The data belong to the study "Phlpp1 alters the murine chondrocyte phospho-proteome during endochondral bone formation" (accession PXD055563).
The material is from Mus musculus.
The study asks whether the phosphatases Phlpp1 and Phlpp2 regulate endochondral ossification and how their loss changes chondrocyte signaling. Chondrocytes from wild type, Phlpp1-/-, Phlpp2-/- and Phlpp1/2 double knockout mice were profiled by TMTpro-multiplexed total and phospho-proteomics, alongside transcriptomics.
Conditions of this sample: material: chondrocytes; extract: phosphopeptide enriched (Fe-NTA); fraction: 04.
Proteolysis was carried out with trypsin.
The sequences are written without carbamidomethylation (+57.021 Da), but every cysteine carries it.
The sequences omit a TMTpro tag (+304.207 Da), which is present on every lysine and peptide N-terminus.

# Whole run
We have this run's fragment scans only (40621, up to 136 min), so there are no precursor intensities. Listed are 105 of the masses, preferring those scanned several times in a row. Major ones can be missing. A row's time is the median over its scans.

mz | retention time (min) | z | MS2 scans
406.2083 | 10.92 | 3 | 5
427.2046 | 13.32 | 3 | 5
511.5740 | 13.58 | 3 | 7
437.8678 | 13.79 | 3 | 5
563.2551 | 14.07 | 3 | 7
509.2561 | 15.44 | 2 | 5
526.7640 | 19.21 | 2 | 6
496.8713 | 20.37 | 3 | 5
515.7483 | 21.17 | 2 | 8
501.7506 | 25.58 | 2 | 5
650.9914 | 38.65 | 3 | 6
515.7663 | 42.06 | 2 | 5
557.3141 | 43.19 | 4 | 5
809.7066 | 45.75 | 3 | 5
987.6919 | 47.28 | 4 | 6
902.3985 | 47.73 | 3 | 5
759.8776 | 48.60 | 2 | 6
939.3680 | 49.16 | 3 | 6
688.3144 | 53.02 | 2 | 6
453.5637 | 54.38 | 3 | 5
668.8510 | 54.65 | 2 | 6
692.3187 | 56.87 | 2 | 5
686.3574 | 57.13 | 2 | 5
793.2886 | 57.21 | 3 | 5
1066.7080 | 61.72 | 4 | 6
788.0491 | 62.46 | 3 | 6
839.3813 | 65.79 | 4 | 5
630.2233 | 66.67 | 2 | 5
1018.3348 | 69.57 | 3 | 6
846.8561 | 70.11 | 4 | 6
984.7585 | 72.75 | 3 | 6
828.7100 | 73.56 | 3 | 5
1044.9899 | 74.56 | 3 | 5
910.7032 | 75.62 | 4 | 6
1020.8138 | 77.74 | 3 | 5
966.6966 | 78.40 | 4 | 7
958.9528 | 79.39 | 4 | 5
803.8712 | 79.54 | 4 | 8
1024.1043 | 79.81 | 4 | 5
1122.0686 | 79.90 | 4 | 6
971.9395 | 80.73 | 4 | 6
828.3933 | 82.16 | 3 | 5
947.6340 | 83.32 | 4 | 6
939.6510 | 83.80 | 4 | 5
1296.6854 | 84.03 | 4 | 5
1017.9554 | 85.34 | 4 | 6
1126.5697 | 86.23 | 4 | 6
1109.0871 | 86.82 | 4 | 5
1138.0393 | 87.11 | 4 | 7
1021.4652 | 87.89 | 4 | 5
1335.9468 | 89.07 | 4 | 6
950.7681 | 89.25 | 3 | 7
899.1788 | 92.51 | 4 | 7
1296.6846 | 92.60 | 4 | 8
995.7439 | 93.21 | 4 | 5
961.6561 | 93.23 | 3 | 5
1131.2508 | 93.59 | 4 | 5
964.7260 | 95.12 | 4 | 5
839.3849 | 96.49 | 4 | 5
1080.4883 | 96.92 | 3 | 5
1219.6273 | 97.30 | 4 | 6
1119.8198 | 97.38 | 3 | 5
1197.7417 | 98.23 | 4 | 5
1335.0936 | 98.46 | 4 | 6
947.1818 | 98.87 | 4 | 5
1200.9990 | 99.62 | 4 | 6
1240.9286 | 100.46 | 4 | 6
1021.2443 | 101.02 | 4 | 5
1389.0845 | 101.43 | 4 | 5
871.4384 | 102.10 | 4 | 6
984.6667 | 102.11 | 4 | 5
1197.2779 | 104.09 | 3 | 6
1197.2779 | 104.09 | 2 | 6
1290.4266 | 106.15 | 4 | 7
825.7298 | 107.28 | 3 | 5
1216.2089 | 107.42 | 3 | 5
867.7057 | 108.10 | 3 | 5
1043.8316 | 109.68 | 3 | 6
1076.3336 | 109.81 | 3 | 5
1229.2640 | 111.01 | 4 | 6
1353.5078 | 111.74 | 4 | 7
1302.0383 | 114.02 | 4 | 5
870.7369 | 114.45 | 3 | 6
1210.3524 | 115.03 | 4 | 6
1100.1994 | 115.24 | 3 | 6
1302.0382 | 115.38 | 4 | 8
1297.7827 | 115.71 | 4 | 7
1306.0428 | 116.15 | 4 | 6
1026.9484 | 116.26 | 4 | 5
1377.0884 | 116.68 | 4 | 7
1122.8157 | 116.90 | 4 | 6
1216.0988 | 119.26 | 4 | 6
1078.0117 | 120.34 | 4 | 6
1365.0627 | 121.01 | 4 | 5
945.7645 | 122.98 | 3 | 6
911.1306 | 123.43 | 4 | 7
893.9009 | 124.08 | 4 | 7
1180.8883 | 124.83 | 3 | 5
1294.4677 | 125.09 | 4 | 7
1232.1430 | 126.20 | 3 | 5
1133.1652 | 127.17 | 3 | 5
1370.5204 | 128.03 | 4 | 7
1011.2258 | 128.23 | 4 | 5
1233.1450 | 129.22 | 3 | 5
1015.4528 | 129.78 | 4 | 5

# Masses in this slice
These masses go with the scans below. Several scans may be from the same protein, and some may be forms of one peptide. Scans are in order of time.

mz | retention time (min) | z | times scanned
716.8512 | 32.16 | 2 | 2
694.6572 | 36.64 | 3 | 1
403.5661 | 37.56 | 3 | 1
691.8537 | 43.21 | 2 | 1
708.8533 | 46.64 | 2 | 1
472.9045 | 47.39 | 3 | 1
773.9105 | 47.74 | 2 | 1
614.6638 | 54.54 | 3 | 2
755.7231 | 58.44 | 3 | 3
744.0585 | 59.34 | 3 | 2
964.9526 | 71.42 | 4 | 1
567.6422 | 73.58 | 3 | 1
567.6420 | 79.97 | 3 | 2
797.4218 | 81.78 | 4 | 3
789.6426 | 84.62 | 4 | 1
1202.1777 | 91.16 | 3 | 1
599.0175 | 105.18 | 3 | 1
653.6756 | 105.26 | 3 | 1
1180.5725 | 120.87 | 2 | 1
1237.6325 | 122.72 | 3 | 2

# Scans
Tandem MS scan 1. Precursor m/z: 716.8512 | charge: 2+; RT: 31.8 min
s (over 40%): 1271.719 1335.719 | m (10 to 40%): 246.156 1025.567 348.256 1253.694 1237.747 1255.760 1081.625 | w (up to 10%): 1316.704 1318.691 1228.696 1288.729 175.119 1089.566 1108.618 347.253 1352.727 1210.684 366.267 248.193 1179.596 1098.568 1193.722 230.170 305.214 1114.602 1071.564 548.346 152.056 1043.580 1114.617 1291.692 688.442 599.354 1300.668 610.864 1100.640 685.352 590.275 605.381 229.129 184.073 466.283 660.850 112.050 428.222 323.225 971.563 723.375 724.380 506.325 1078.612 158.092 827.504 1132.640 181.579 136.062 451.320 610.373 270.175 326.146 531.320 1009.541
Possible peptides:
#1 SRPLS(ph)M(ox)DAR (0.90)
From: Serine/threonine-protein kinase 10 (Stk10, O55098)
Assignments: 158.09 -> y(1)-NH3 | 175.12 -> y(1) | 229.13 -> y(2)-NH3 | 246.16 -> y(2) | 305.21 -> whole tag | 531.32 -> b(2)-NH3 | 548.35 -> b(2) | 827.50 -> b(5)-H3PO4 | 1089.57 -> b(7)-H3PO4

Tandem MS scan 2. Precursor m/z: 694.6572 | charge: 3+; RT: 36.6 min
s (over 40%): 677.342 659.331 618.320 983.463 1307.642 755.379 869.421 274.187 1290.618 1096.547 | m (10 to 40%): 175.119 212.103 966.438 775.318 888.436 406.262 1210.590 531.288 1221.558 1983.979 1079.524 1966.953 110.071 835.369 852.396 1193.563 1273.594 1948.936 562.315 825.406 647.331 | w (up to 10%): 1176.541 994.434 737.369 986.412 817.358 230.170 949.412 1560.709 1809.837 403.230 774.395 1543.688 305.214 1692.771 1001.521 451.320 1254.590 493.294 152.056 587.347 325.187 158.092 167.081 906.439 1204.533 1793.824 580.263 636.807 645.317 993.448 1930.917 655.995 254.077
Possible peptides:
#1 TSS(ph)DPNLNNHSQEVR (0.95)
From: Phosphatidylinositol-3,5-bisphosphate 3-phosphatase MTMR4 (Mtmr4, Q91XS1)
Assignments: 110.07 -> Imm-H | 158.09 -> y(1)-NH3 | 175.12 -> y(1) | 212.10 -> int(PN) | 274.19 -> y(2) | 305.21 -> whole tag | 325.19 -> int(PNL) | 403.23 -> y(3) | 406.26 -> b(1) | 493.29 -> b(2) | 531.29 -> y(4) | 562.32 -> b(3)-H3PO4 | 618.32 -> y(5) | 645.32 -> y(11)-H2O++ | 677.34 -> b(4)-H3PO4 | 737.37 -> y(6)-H2O | 755.38 -> y(6) | 774.40 -> b(5)-H3PO4 | 775.32 -> b(4) | 852.40 -> y(7)-NH3 | 869.42 -> y(7) | 888.44 -> b(6)-H3PO4 | 966.44 -> y(8)-NH3 | 983.46 -> y(8) | 986.41 -> b(6) | 1001.52 -> b(7)-H3PO4 | 1079.52 -> y(9)-NH3 | 1096.55 -> y(9) | 1193.56 -> y(10)-NH3 | 1210.59 -> y(10) | 1290.62 -> y(11)-NH3 | 1307.64 -> y(11)

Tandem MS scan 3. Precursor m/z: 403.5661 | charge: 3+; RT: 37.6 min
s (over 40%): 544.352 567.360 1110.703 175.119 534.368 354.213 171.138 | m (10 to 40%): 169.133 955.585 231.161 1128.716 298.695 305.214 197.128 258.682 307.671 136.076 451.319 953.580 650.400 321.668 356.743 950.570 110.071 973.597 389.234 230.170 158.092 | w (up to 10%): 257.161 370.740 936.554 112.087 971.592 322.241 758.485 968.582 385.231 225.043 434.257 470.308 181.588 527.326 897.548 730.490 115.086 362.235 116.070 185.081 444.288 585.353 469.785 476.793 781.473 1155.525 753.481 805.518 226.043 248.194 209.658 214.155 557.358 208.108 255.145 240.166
Possible peptides:
#1 RT(ph)PVPVR (0.99)
From: Interleukin enhancer-binding factor 3 (Ilf3, Q9Z1X4)
Assignments: 112.09 -> Imm-R-NH3 | 158.09 -> y(1)-NH3 | 175.12 -> y(1) | 231.16 -> b(1)++ | 257.16 -> y(2)-NH3 | 305.21 -> whole tag | 321.67 -> b(2)++ | 354.21 -> y(3)-NH3 | 370.74 -> b(4)-H3PO4++ | 470.31 -> y(4) | 544.35 -> b(2)-H3PO4 | 567.36 -> y(5) | 650.40 -> y(6)-H3PO4

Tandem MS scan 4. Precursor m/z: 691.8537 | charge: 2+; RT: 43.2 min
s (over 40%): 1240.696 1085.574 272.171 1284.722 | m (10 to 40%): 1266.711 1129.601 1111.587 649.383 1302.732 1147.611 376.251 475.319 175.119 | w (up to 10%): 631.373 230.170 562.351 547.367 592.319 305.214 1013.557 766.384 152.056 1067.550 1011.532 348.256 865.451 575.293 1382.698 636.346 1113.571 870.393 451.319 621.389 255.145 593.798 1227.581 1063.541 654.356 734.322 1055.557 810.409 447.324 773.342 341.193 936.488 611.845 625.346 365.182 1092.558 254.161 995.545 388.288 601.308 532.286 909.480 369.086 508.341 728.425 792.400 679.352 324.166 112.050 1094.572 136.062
Possible peptides:
#1 AVSSPPTS(ph)PR (0.98)
From: Signal recognition particle subunit SRP72 (Srp72, F8VQC1)
Assignments: 175.12 -> y(1) | 254.16 -> y(2)-H2O | 255.15 -> y(2)-NH3 | 272.17 -> y(2) | 305.21 -> whole tag | 341.19 -> y(3)-H3PO4 | 348.26 -> a(1) | 376.25 -> b(1) | 447.32 -> a(2) | 475.32 -> b(2) | 562.35 -> b(3) | 621.39 -> a(4) | 631.37 -> b(4)-H2O | 636.35 -> y(6)-H3PO4 | 649.38 -> b(4) | 728.43 -> b(5)-H2O | 734.32 -> y(6) | 810.41 -> y(8)-H3PO4 | 909.48 -> y(9)-H3PO4 | 1013.56 -> b(8)-H3PO4 | 1382.70 -> precursor

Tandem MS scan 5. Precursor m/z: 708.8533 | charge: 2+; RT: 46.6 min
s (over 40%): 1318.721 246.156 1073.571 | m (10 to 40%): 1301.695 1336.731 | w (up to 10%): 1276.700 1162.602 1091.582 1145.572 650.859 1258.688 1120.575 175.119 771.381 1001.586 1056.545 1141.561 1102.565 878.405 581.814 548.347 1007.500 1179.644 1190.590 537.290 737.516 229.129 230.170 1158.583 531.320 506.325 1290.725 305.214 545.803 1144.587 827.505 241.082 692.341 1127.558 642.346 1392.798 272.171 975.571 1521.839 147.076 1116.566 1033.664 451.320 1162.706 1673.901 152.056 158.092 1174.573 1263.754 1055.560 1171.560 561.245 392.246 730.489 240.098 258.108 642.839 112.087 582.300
Relative to scan 1, this peptide measures about 16.00 Da lighter. The peaks in common include scan 1's b(2), y(1) and y(2).
Possible peptides:
#1 SRPLS(ph)MDAR (0.99)
From: Serine/threonine-protein kinase 10 (Stk10, O55098)
Assignments: 112.09 -> Imm-R-NH3 | 158.09 -> y(1)-NH3 | 175.12 -> y(1) | 229.13 -> y(2)-NH3 | 246.16 -> y(2) | 305.21 -> whole tag | 392.25 -> b(1) | 531.32 -> b(2)-NH3 | 537.29 -> b(7)-H3PO4++ | 548.35 -> b(2) | 561.25 -> y(5)-H3PO4 | 771.38 -> y(7)-H3PO4 | 827.51 -> b(5)-H3PO4 | 1073.57 -> b(7)-H3PO4

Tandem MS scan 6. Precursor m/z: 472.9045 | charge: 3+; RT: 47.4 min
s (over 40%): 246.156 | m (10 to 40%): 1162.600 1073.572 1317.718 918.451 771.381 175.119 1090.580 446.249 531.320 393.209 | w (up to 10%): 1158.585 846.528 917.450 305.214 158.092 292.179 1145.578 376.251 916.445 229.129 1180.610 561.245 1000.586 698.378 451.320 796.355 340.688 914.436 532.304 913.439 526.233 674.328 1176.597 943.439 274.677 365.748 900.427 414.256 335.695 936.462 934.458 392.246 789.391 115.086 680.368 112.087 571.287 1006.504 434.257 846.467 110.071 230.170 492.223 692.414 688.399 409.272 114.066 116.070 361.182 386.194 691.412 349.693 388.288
The same neutral mass as scan 5, at another charge. The peaks in common include scan 5's b(1), y(1) and y(2).
Possible peptides:
#1 SRPLS(ph)MDAR (0.99)
From: Serine/threonine-protein kinase 10 (Stk10, O55098)
Assignments: 112.09 -> Imm-R-NH3 | 158.09 -> y(1)-NH3 | 175.12 -> y(1) | 229.13 -> y(2)-NH3 | 246.16 -> y(2) | 274.68 -> b(2)++ | 305.21 -> whole tag | 361.18 -> y(3) | 386.19 -> y(7)-H3PO4++ | 392.25 -> b(1) | 414.26 -> b(5)-H3PO4++ | 492.22 -> y(4) | 531.32 -> b(2)-NH3 | 561.25 -> y(5)-H3PO4 | 674.33 -> y(6)-H3PO4 | 771.38 -> y(7)-H3PO4 | 1073.57 -> b(7)-H3PO4

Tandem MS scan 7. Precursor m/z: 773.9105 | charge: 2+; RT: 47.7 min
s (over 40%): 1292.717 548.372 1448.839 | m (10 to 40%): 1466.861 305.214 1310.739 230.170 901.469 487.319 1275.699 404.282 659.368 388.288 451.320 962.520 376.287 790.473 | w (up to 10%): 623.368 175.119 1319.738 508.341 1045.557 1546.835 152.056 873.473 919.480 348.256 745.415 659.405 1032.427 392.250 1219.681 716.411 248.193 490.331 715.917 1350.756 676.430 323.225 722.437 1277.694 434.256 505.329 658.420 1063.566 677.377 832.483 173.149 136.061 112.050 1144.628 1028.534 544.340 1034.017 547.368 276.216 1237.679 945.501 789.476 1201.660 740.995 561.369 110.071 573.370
Possible peptides:
#1 VT(ph)GDNQPK (0.99)
From: Signal recognition particle subunit SRP72 (Srp72, F8VQC1)
Assignments: 305.21 -> whole tag | 376.29 -> a(1) | 404.28 -> b(1) | 451.32 -> y(1) | 487.32 -> b(2)-H3PO4 | 544.34 -> b(3)-H3PO4 | 548.37 -> y(2) | 658.42 -> y(3)-H2O | 659.37 -> b(4)-H3PO4 | 659.41 -> y(3)-NH3 | 676.43 -> y(3) | 790.47 -> y(4) | 901.47 -> b(6)-H3PO4 | 945.50 -> y(6)-NH3 | 962.52 -> y(6) | 1045.56 -> y(7)-H3PO4

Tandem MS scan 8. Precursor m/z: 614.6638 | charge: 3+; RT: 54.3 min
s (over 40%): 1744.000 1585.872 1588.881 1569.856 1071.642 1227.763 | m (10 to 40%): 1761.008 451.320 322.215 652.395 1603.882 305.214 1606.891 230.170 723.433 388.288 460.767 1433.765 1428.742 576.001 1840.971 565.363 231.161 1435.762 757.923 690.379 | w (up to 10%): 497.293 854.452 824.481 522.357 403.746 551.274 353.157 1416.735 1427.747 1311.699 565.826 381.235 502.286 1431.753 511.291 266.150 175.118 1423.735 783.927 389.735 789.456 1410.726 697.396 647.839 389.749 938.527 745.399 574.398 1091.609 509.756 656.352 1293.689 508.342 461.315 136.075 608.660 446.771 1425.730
Possible peptides:
#1 RLS(ph)YNTASNK (0.99)
From: Large ribosomal subunit protein eL34 (Rpl34, Q9D1R9)
Assignments: 136.08 -> Imm-Y | 231.16 -> b(1)++ | 305.21 -> whole tag | 322.22 -> b(3)-H3PO4++ | 403.75 -> b(4)-H3PO4++ | 451.32 -> y(1) | 460.77 -> b(5)-H3PO4++ | 461.32 -> b(1) | 509.76 -> b(5)++ | 511.29 -> b(6)-H3PO4++ | 551.27 -> b(6)-H2O++ | 565.36 -> y(2) | 574.40 -> b(2) | 608.66 -> precursor-H2O+++ | 652.40 -> y(3) | 723.43 -> y(4) | 824.48 -> y(5) | 938.53 -> y(6) | 1293.69 -> b(9)-H3PO4

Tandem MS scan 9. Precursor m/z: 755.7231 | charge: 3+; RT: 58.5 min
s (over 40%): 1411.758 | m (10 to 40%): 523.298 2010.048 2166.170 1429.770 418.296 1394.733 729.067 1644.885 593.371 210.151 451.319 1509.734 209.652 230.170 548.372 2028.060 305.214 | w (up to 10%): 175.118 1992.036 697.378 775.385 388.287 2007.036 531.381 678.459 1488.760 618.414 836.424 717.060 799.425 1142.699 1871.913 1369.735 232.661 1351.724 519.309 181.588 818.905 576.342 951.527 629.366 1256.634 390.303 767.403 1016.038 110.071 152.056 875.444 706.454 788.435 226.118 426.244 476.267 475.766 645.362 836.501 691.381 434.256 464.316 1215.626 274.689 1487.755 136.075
Possible peptides:
#1 IISPGSSTPSSTRS(ph)PPPGR (0.85)
#2 none of these (0.15)
From: Regulation of nuclear pre-mRNA domain-containing protein 2 (Rprd2, Q6NXI6)
Assignments: 175.12 -> y(1) | 305.21 -> whole tag | 390.30 -> a(1) | 418.30 -> b(1) | 426.24 -> y(4) | 523.30 -> y(5) | 531.38 -> b(2) | 618.41 -> b(3) | 775.39 -> y(16)-H3PO4++ | 788.44 -> b(13)++ | 818.91 -> y(17)-H3PO4++ | 875.44 -> y(18)-H3PO4++ | 1644.89 -> b(14)-H3PO4

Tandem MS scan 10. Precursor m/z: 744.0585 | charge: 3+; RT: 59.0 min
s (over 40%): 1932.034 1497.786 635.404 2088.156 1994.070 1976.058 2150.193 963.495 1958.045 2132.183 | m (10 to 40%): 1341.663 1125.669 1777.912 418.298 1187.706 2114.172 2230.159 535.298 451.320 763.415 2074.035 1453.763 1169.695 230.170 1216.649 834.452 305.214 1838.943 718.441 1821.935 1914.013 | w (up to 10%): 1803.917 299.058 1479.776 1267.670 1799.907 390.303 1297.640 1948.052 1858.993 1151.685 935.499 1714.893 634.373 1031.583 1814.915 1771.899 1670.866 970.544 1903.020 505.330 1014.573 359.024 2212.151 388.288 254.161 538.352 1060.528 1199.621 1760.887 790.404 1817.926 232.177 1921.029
Possible peptides:
#1 LSEEAEPRPTT(ph)PSK (0.95)
From: Serine/threonine-protein kinase 10 (Stk10, O55098)
Assignments: 305.21 -> whole tag | 390.30 -> a(1) | 418.30 -> b(1) | 451.32 -> y(1) | 505.33 -> b(2) | 538.35 -> y(2) | 634.37 -> b(3) | 635.40 -> y(3) | 718.44 -> y(4)-H3PO4 | 763.42 -> b(4) | 834.45 -> b(5) | 935.50 -> a(6) | 963.50 -> b(6) | 1169.70 -> y(8)-H3PO4 | 1199.62 -> b(8)-NH3 | 1216.65 -> b(8) | 1267.67 -> y(8) | 1497.79 -> b(11)-H3PO4 | 1714.89 -> y(13)-H3PO4 | 2230.16 -> precursor

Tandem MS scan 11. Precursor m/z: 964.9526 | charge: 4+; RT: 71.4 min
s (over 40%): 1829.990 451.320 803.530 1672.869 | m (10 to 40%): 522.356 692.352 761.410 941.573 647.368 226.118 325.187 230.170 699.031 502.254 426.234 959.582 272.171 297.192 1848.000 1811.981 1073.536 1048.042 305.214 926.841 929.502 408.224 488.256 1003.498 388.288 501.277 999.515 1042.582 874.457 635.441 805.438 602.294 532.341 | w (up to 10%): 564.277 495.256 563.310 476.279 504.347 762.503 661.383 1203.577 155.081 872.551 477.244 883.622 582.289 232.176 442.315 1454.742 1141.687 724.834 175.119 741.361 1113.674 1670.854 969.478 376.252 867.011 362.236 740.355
Possible peptides:
#1 GNSELS(ph)EAENMDTPPDDESKEGAGEQK (0.90)
From: Interleukin enhancer-binding factor 3 (Ilf3, Q9Z1X4)
Assignments: 305.21 -> whole tag | 362.24 -> b(1) | 451.32 -> y(1) | 476.28 -> b(2) | 563.31 -> b(3) | 692.35 -> b(4) | 699.03 -> y(14)+++ | 805.44 -> b(5) | 874.46 -> b(6)-H3PO4 | 999.52 -> y(13)++ | 1003.50 -> b(7)-H3PO4 | 1048.04 -> y(14)++ | 1203.58 -> b(9)-H3PO4

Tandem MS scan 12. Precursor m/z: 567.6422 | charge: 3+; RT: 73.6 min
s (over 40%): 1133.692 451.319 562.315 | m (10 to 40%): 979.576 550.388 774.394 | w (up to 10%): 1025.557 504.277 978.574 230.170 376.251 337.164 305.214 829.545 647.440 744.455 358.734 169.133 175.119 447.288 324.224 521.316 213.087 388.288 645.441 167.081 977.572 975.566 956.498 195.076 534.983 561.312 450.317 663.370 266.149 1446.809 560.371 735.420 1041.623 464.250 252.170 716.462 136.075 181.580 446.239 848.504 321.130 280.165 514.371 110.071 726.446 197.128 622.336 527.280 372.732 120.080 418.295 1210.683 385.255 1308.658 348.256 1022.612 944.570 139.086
Possible peptides:
#1 AADPDLS(ph)PVK (0.99)
From: Methyl-CpG-binding domain protein 1 (Mbd1, Q9Z2E2)
Assignments: 169.13 -> int(PV-CO) | 197.13 -> int(PV) | 213.09 -> int(DP) | 305.21 -> whole tag | 324.22 -> y(3)++ | 348.26 -> a(1) | 358.73 -> y(4)-H3PO4++ | 376.25 -> b(1) | 447.29 -> b(2) | 451.32 -> y(1) | 521.32 -> y(7)-H3PO4++ | 534.98 -> precursor-H3PO4+++ | 550.39 -> y(2) | 562.32 -> b(3) | 647.44 -> y(3) | 716.46 -> y(4)-H3PO4 | 774.39 -> b(5) | 829.55 -> y(5)-H3PO4 | 944.57 -> y(6)-H3PO4 | 956.50 -> b(7)-H3PO4 | 1041.62 -> y(7)-H3PO4

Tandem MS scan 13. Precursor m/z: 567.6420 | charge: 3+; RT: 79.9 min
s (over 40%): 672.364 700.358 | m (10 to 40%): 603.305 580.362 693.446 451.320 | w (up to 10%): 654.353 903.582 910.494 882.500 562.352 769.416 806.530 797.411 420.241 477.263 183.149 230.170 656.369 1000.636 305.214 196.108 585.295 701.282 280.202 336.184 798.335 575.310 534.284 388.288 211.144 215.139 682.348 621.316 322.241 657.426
Possible peptides:
#1 DGGS(ph)PPLLEK (0.99)
From: BCL-6 corepressor (Bcor, Q8CGN4)
Assignments: 183.15 -> int(PL-CO) | 211.14 -> int(PL) | 305.21 -> whole tag | 420.24 -> b(1) | 451.32 -> y(1) | 477.26 -> b(2) | 534.28 -> b(3) | 562.35 -> y(2)-H2O | 575.31 -> y(7)-H2O++ | 580.36 -> y(2) | 603.31 -> b(4)-H3PO4 | 693.45 -> y(3) | 700.36 -> b(5)-H3PO4 | 701.28 -> b(4) | 797.41 -> b(6)-H3PO4 | 798.34 -> b(5) | 806.53 -> y(4) | 903.58 -> y(5) | 910.49 -> b(7)-H3PO4 | 1000.64 -> y(6)

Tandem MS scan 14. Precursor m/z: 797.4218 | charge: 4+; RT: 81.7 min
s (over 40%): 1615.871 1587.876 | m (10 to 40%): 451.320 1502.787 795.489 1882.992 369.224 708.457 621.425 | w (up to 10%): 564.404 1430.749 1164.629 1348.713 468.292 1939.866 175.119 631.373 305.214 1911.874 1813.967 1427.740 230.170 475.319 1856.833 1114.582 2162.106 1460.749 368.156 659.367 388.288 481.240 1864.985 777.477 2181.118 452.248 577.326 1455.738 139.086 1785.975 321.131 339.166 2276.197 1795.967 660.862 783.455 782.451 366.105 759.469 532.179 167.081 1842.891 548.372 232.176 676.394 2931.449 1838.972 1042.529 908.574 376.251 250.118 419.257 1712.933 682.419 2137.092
Possible peptides:
#1 NTGVSSASRPSPGIPTS(ph)PSNLSSGLK (0.85)
#2 NTGVSSASRPSPGIPTSPS(ph)NLSSGLK (0.10)
#3 NTGVSSASRPSPGIPT(ph)SPSNLSSGLK (0.05)
Positional isomers that this scan does not fully resolve.
From: Regulation of nuclear pre-mRNA domain-containing protein 2 (Rprd2, Q6NXI6)
Assignments (best match): 305.21 -> whole tag | 339.17 -> int(PSPG) | 366.11 -> int(PTS(ph)) | 419.26 -> b(1) | 451.32 -> y(1) | 452.25 -> int(PSPGI) | 564.40 -> y(2) | 577.33 -> b(3) | 621.43 -> y(3) | 659.37 -> b(4)-NH3 | 676.39 -> b(4) | 708.46 -> y(4) | 777.48 -> y(5)-H2O | 795.49 -> y(5) | 908.57 -> y(6) | 1164.63 -> b(9) | 1348.71 -> b(11) | 1502.79 -> b(13) | 1587.88 -> a(14) | 1615.87 -> b(14) | 1712.93 -> b(15) | 1785.98 -> a(16) | 1795.97 -> b(16)-H2O | 1813.97 -> b(16) | 1838.97 -> y(15) | 1882.99 -> b(17)-H3PO4 | 2162.11 -> y(18)-NH3 | 2181.12 -> b(20)-H3PO4

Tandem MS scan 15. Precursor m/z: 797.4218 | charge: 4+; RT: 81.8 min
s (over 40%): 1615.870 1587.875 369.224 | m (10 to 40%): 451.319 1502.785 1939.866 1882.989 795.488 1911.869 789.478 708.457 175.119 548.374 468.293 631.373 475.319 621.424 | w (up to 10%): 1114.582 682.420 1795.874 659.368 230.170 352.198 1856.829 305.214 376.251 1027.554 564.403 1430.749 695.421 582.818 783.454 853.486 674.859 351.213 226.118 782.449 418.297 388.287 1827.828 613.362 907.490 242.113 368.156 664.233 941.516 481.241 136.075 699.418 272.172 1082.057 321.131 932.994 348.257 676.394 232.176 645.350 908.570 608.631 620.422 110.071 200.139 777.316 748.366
The same precursor as scan 14 and at about the same time. Shared peaks include that scan's b(13), b(14), y(1), y(2), y(3), y(4), y(5) and y(6).
Possible peptides:
#1 NTGVSSASRPSPGIPTS(ph)PSNLSSGLK (0.85)
#2 NTGVSSASRPSPGIPTSPS(ph)NLSSGLK (0.10)
Positional isomers that this scan does not fully resolve.
From: Regulation of nuclear pre-mRNA domain-containing protein 2 (Rprd2, Q6NXI6)
Assignments (best match): 242.11 -> int(SPG) | 305.21 -> whole tag | 451.32 -> y(1) | 564.40 -> y(2) | 582.82 -> b(9)++ | 621.42 -> y(3) | 659.37 -> b(4)-NH3 | 664.23 -> int(PTS(ph)PSN) | 674.86 -> b(11)++ | 676.39 -> b(4) | 708.46 -> y(4) | 795.49 -> y(5) | 907.49 -> b(16)++ | 908.57 -> y(6) | 1502.79 -> b(13) | 1587.88 -> a(14) | 1615.87 -> b(14) | 1882.99 -> b(17)-H3PO4

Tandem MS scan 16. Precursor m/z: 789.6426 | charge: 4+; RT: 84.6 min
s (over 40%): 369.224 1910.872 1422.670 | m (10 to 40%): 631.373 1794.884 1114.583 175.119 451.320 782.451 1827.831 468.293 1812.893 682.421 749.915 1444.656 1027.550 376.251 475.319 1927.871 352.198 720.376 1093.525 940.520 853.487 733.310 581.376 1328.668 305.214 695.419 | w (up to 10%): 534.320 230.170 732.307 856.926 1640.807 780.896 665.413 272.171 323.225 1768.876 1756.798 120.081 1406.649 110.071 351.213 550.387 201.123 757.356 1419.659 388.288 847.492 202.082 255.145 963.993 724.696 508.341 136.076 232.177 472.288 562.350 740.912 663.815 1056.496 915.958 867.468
Relative to scan 4, this peptide measures about 1772.85 Da heavier. The peaks in common include scan 4's b(1), b(2), b(3), y(1) and y(2).
Possible peptides:
#1 AVSS(ph)PPTS(ph)PRPGSAATISSSASNIVPPR (0.85)
#2 AVSS(ph)PPT(ph)SPRPGSAATISSSASNIVPPR (0.10)
Positional isomers that this scan does not fully resolve.
From: Signal recognition particle subunit SRP72 (Srp72, F8VQC1)
Assignments (best match): 175.12 -> y(1) | 201.12 -> int(IS) | 202.08 -> int(SN) | 255.15 -> y(2)-NH3 | 272.17 -> y(2) | 305.21 -> whole tag | 351.21 -> y(3)-H2O | 352.20 -> y(3)-NH3 | 369.22 -> y(3) | 376.25 -> b(1) | 468.29 -> y(4) | 475.32 -> b(2) | 562.35 -> b(3) | 581.38 -> y(5) | 631.37 -> b(4)-H3PO4 | 695.42 -> y(6) | 782.45 -> y(7) | 853.49 -> y(8) | 915.96 -> b(16)-H3PO4++ | 940.52 -> y(9) | 1027.55 -> y(10) | 1056.50 -> b(18)-NH3++ | 1093.53 -> b(8)-H3PO4 | 1114.58 -> y(11) | 1444.66 -> b(10) | 1756.80 -> b(14) | 1827.83 -> b(15) | 1910.87 -> b(16)-H2O

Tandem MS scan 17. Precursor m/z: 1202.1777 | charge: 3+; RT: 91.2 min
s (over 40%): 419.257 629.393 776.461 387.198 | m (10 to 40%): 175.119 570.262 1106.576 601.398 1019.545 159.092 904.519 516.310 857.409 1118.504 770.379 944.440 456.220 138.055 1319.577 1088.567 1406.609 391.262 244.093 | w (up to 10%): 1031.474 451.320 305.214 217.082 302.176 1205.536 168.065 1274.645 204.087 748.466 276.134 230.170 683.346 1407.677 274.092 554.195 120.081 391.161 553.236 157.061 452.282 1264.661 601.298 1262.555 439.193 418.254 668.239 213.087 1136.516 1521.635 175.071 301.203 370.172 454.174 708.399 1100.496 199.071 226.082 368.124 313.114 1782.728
Possible peptides:
#1 NPIFQDSWDTESSSSDSGGSSSSSSINS(ph)PDR (0.99)
From: Protein FAM104A (Vcf1, Q3TYF6)
Assignments: 120.08 -> Imm-F | 157.06 -> int(SS-H2O) | 159.09 -> Imm-W | 175.07 -> int(SS) | 175.12 -> y(1) | 199.07 -> int(DT-H2O) | 213.09 -> int(PD) | 217.08 -> int(DT) | 244.09 -> int(QD) | 276.13 -> int(FQ) | 305.21 -> whole tag | 370.17 -> y(3)-NH3 | 387.20 -> y(3) | 391.16 -> y(6)++ | 391.26 -> a(1) | 419.26 -> b(1) | 456.22 -> y(4)-H3PO4 | 516.31 -> b(2) | 554.20 -> y(4) | 570.26 -> y(5)-H3PO4 | 601.30 -> int(PIFQD) | 601.40 -> a(3) | 629.39 -> b(3) | 668.24 -> y(5) | 683.35 -> y(6)-H3PO4 | 748.47 -> a(4) | 770.38 -> y(7)-H3PO4 | 776.46 -> b(4) | 857.41 -> y(8)-H3PO4 | 904.52 -> b(5) | 944.44 -> y(9)-H3PO4 | 1019.55 -> b(6) | 1031.47 -> y(10)-H3PO4 | 1088.57 -> b(7)-H2O | 1106.58 -> b(7) | 1118.50 -> y(11)-H3PO4 | 1205.54 -> y(12)-H3PO4 | 1262.56 -> y(13)-H3PO4 | 1274.65 -> b(8)-H2O | 1319.58 -> y(14)-H3PO4 | 1406.61 -> y(15)-H3PO4 | 1407.68 -> b(9) | 1521.64 -> y(16)-H3PO4 | 1782.73 -> y(19)-H3PO4

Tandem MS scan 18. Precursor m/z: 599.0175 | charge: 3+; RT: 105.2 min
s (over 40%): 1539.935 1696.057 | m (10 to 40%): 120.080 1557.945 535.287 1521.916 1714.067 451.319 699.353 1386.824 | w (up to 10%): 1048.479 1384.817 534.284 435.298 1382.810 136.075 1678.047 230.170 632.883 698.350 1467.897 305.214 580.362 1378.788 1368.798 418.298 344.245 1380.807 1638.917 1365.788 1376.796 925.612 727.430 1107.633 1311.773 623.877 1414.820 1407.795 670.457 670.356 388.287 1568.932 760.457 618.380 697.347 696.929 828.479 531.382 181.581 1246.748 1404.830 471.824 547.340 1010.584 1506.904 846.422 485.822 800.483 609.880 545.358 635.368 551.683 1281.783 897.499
Possible peptides:
#1 ILRLS(ph)TFEK (0.99)
From: Serine/threonine-protein kinase 10 (Stk10, O55098)
Assignments: 120.08 -> Imm-F | 305.21 -> whole tag | 344.25 -> b(3)++ | 418.30 -> b(1) | 435.30 -> b(5)-H3PO4++ | 451.32 -> y(1) | 485.82 -> b(6)-H3PO4++ | 531.38 -> b(2) | 580.36 -> y(2) | 623.88 -> b(8)-H3PO4++ | 670.46 -> b(3)-NH3 | 727.43 -> y(3) | 828.48 -> y(4) | 897.50 -> y(5)-H3PO4 | 1010.58 -> y(6)-H3PO4 | 1246.75 -> b(8)-H3PO4

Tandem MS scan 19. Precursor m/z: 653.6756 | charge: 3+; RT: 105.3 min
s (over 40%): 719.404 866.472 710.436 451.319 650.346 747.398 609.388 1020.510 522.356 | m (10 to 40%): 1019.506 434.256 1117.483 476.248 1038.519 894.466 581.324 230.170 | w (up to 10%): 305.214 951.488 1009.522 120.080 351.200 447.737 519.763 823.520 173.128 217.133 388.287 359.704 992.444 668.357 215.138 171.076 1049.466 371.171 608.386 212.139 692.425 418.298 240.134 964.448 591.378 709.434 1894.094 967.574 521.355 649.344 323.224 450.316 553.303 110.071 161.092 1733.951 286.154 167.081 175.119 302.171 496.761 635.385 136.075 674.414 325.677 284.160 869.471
Possible peptides:
#1 EFS(ph)PFGSITSAK (0.99)
From: Polyadenylate-binding protein (Pabpc4, Q6PHQ9)
Assignments: 120.08 -> Imm-F | 215.14 -> int(IT) | 284.16 -> int(SIT-H2O) | 302.17 -> int(SIT) | 305.21 -> whole tag | 434.26 -> b(1) | 451.32 -> y(1) | 522.36 -> y(2) | 581.32 -> b(2) | 591.38 -> y(3)-H2O | 609.39 -> y(3) | 650.35 -> b(3)-H3PO4 | 692.43 -> y(4)-H2O | 710.44 -> y(4) | 747.40 -> b(4)-H3PO4 | 823.52 -> y(5) | 894.47 -> b(5)-H3PO4 | 951.49 -> b(6)-H3PO4 | 964.45 -> a(5) | 967.57 -> y(7) | 992.44 -> b(5) | 1038.52 -> b(7)-H3PO4 | 1049.47 -> b(6)

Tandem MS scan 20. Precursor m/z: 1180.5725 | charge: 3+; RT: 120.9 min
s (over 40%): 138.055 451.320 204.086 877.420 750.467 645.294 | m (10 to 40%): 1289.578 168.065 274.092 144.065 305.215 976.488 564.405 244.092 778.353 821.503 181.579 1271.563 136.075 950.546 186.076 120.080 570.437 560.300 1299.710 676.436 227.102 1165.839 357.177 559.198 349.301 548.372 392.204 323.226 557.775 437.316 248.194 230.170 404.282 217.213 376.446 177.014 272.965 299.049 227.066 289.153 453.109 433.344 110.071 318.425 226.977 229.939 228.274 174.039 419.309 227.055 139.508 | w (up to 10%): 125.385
Possible peptides:
#1 ENDDVVS(ph)EDLVQQDVQDLYEAGELK with an M+1 precursor (0.90)
From: Annexin A6 (Anxa6, P14824)
Assignments: 136.08 -> Imm-Y | 305.22 -> whole tag | 357.18 -> int(QDL) | 451.32 -> y(1) | 564.41 -> y(2) | 750.47 -> y(4) | 778.35 -> b(4) | 821.50 -> y(5) | 877.42 -> b(5) | 950.55 -> y(6) | 976.49 -> b(6) | 1289.58 -> b(9)-H3PO4

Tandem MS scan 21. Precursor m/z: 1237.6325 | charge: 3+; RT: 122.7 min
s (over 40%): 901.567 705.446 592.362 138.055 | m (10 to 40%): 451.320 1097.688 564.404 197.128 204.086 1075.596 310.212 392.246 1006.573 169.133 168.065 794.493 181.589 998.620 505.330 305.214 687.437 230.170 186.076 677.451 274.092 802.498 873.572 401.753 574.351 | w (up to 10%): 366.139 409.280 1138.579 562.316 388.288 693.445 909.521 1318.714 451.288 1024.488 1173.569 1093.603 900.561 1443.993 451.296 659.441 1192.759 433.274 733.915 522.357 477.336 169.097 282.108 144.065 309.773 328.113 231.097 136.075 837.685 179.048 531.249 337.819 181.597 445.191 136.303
Possible peptides:
#1 SISLPVPVLVEDTSSSSEYGSVS(ph)PDTELK (0.90)
From: Mitogen-activated protein kinase kinase kinase 5 (Map3k5, O35099)
Assignments: 136.08 -> Imm-Y | 169.13 -> int(PV-CO) | 197.13 -> int(PV) | 231.10 -> int(TE) | 305.21 -> whole tag | 310.21 -> int(LPV) | 392.25 -> b(1) | 409.28 -> int(VPVL) | 445.19 -> int(VEDT) | 451.32 -> y(1) | 477.34 -> a(2) | 505.33 -> b(2) | 564.40 -> y(2) | 574.35 -> b(3)-H2O | 592.36 -> b(3) | 677.45 -> a(4) | 687.44 -> b(4)-H2O | 693.45 -> y(3) | 705.45 -> b(4) | 794.49 -> y(4) | 802.50 -> b(5) | 873.57 -> a(6) | 901.57 -> b(6) | 909.52 -> y(5) | 998.62 -> b(7) | 1006.57 -> y(6) | 1075.60 -> y(7)-H3PO4 | 1097.69 -> b(8) | 1173.57 -> y(7) | 1192.76 -> b(9)-H2O | 1318.71 -> y(10)-H3PO4

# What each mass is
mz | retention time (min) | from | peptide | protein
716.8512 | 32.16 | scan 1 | SRPLS(ph)M(ox)DAR | Stk10
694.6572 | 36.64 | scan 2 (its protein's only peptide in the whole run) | TSS(ph)DPNLNNHSQEVR | Mtmr4 (rests on one peptide)
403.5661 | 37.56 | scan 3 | RT(ph)PVPVR | Ilf3
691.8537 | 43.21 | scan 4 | AVSSPPTS(ph)PR | Srp72
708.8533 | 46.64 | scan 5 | SRPLS(ph)MDAR | Stk10
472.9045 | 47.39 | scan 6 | SRPLS(ph)MDAR | Stk10
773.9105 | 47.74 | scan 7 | VT(ph)GDNQPK | Srp72
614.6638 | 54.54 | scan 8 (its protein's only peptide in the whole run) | RLS(ph)YNTASNK | Rpl34 (rests on one peptide)
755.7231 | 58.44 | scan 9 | IISPGSSTPSSTRS(ph)PPPGR | Rprd2
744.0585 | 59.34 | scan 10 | LSEEAEPRPTT(ph)PSK | Stk10
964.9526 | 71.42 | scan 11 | GNSELS(ph)EAENMDTPPDDESKEGAGEQK | Ilf3
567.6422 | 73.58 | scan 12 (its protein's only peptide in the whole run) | AADPDLS(ph)PVK | Mbd1 (rests on one peptide)
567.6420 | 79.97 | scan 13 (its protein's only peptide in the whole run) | DGGS(ph)PPLLEK | Bcor (rests on one peptide)
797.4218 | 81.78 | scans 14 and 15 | NTGVSSASRPSPGIPTS(ph)PSNLSSGLK (site uncertain) | Rprd2
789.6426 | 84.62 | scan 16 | AVSS(ph)PPTS(ph)PRPGSAATISSSASNIVPPR (site uncertain) | Srp72
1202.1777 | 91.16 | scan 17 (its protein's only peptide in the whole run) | NPIFQDSWDTESSSSDSGGSSSSSSINS(ph)PDR | Vcf1 (rests on one peptide)
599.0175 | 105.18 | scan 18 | ILRLS(ph)TFEK | Stk10
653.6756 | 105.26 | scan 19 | EFS(ph)PFGSITSAK | Pabpc4
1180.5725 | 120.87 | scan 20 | ENDDVVS(ph)EDLVQQDVQDLYEAGELK with an M+1 precursor | Anxa6
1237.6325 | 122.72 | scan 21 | SISLPVPVLVEDTSSSSEYGSVS(ph)PDTELK | Map3k5

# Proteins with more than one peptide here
- Scans 1, 5, 6, 10 and 18: 3 peptides of Serine/threonine-protein kinase 10 (Stk10, O55098). These scans cover residues 9-17, 412-420 and 940-953 of its 966 residues.
- Scans 3 and 11: 2 peptides of Interleukin enhancer-binding factor 3 (Ilf3, Q9Z1X4). These scans cover residues 55-81 and 603-609 of its 898 residues.
- Scans 4, 7 and 16: 3 peptides of Signal recognition particle subunit SRP72 (Srp72, F8VQC1). These scans cover residues 537-544 and 618-645 of its 671 residues.
- Scans 9, 14 and 15: 2 peptides of Regulation of nuclear pre-mRNA domain-containing protein 2 (Rprd2, Q6NXI6). These scans cover residues 488-513 and 775-793 of its 1469 residues.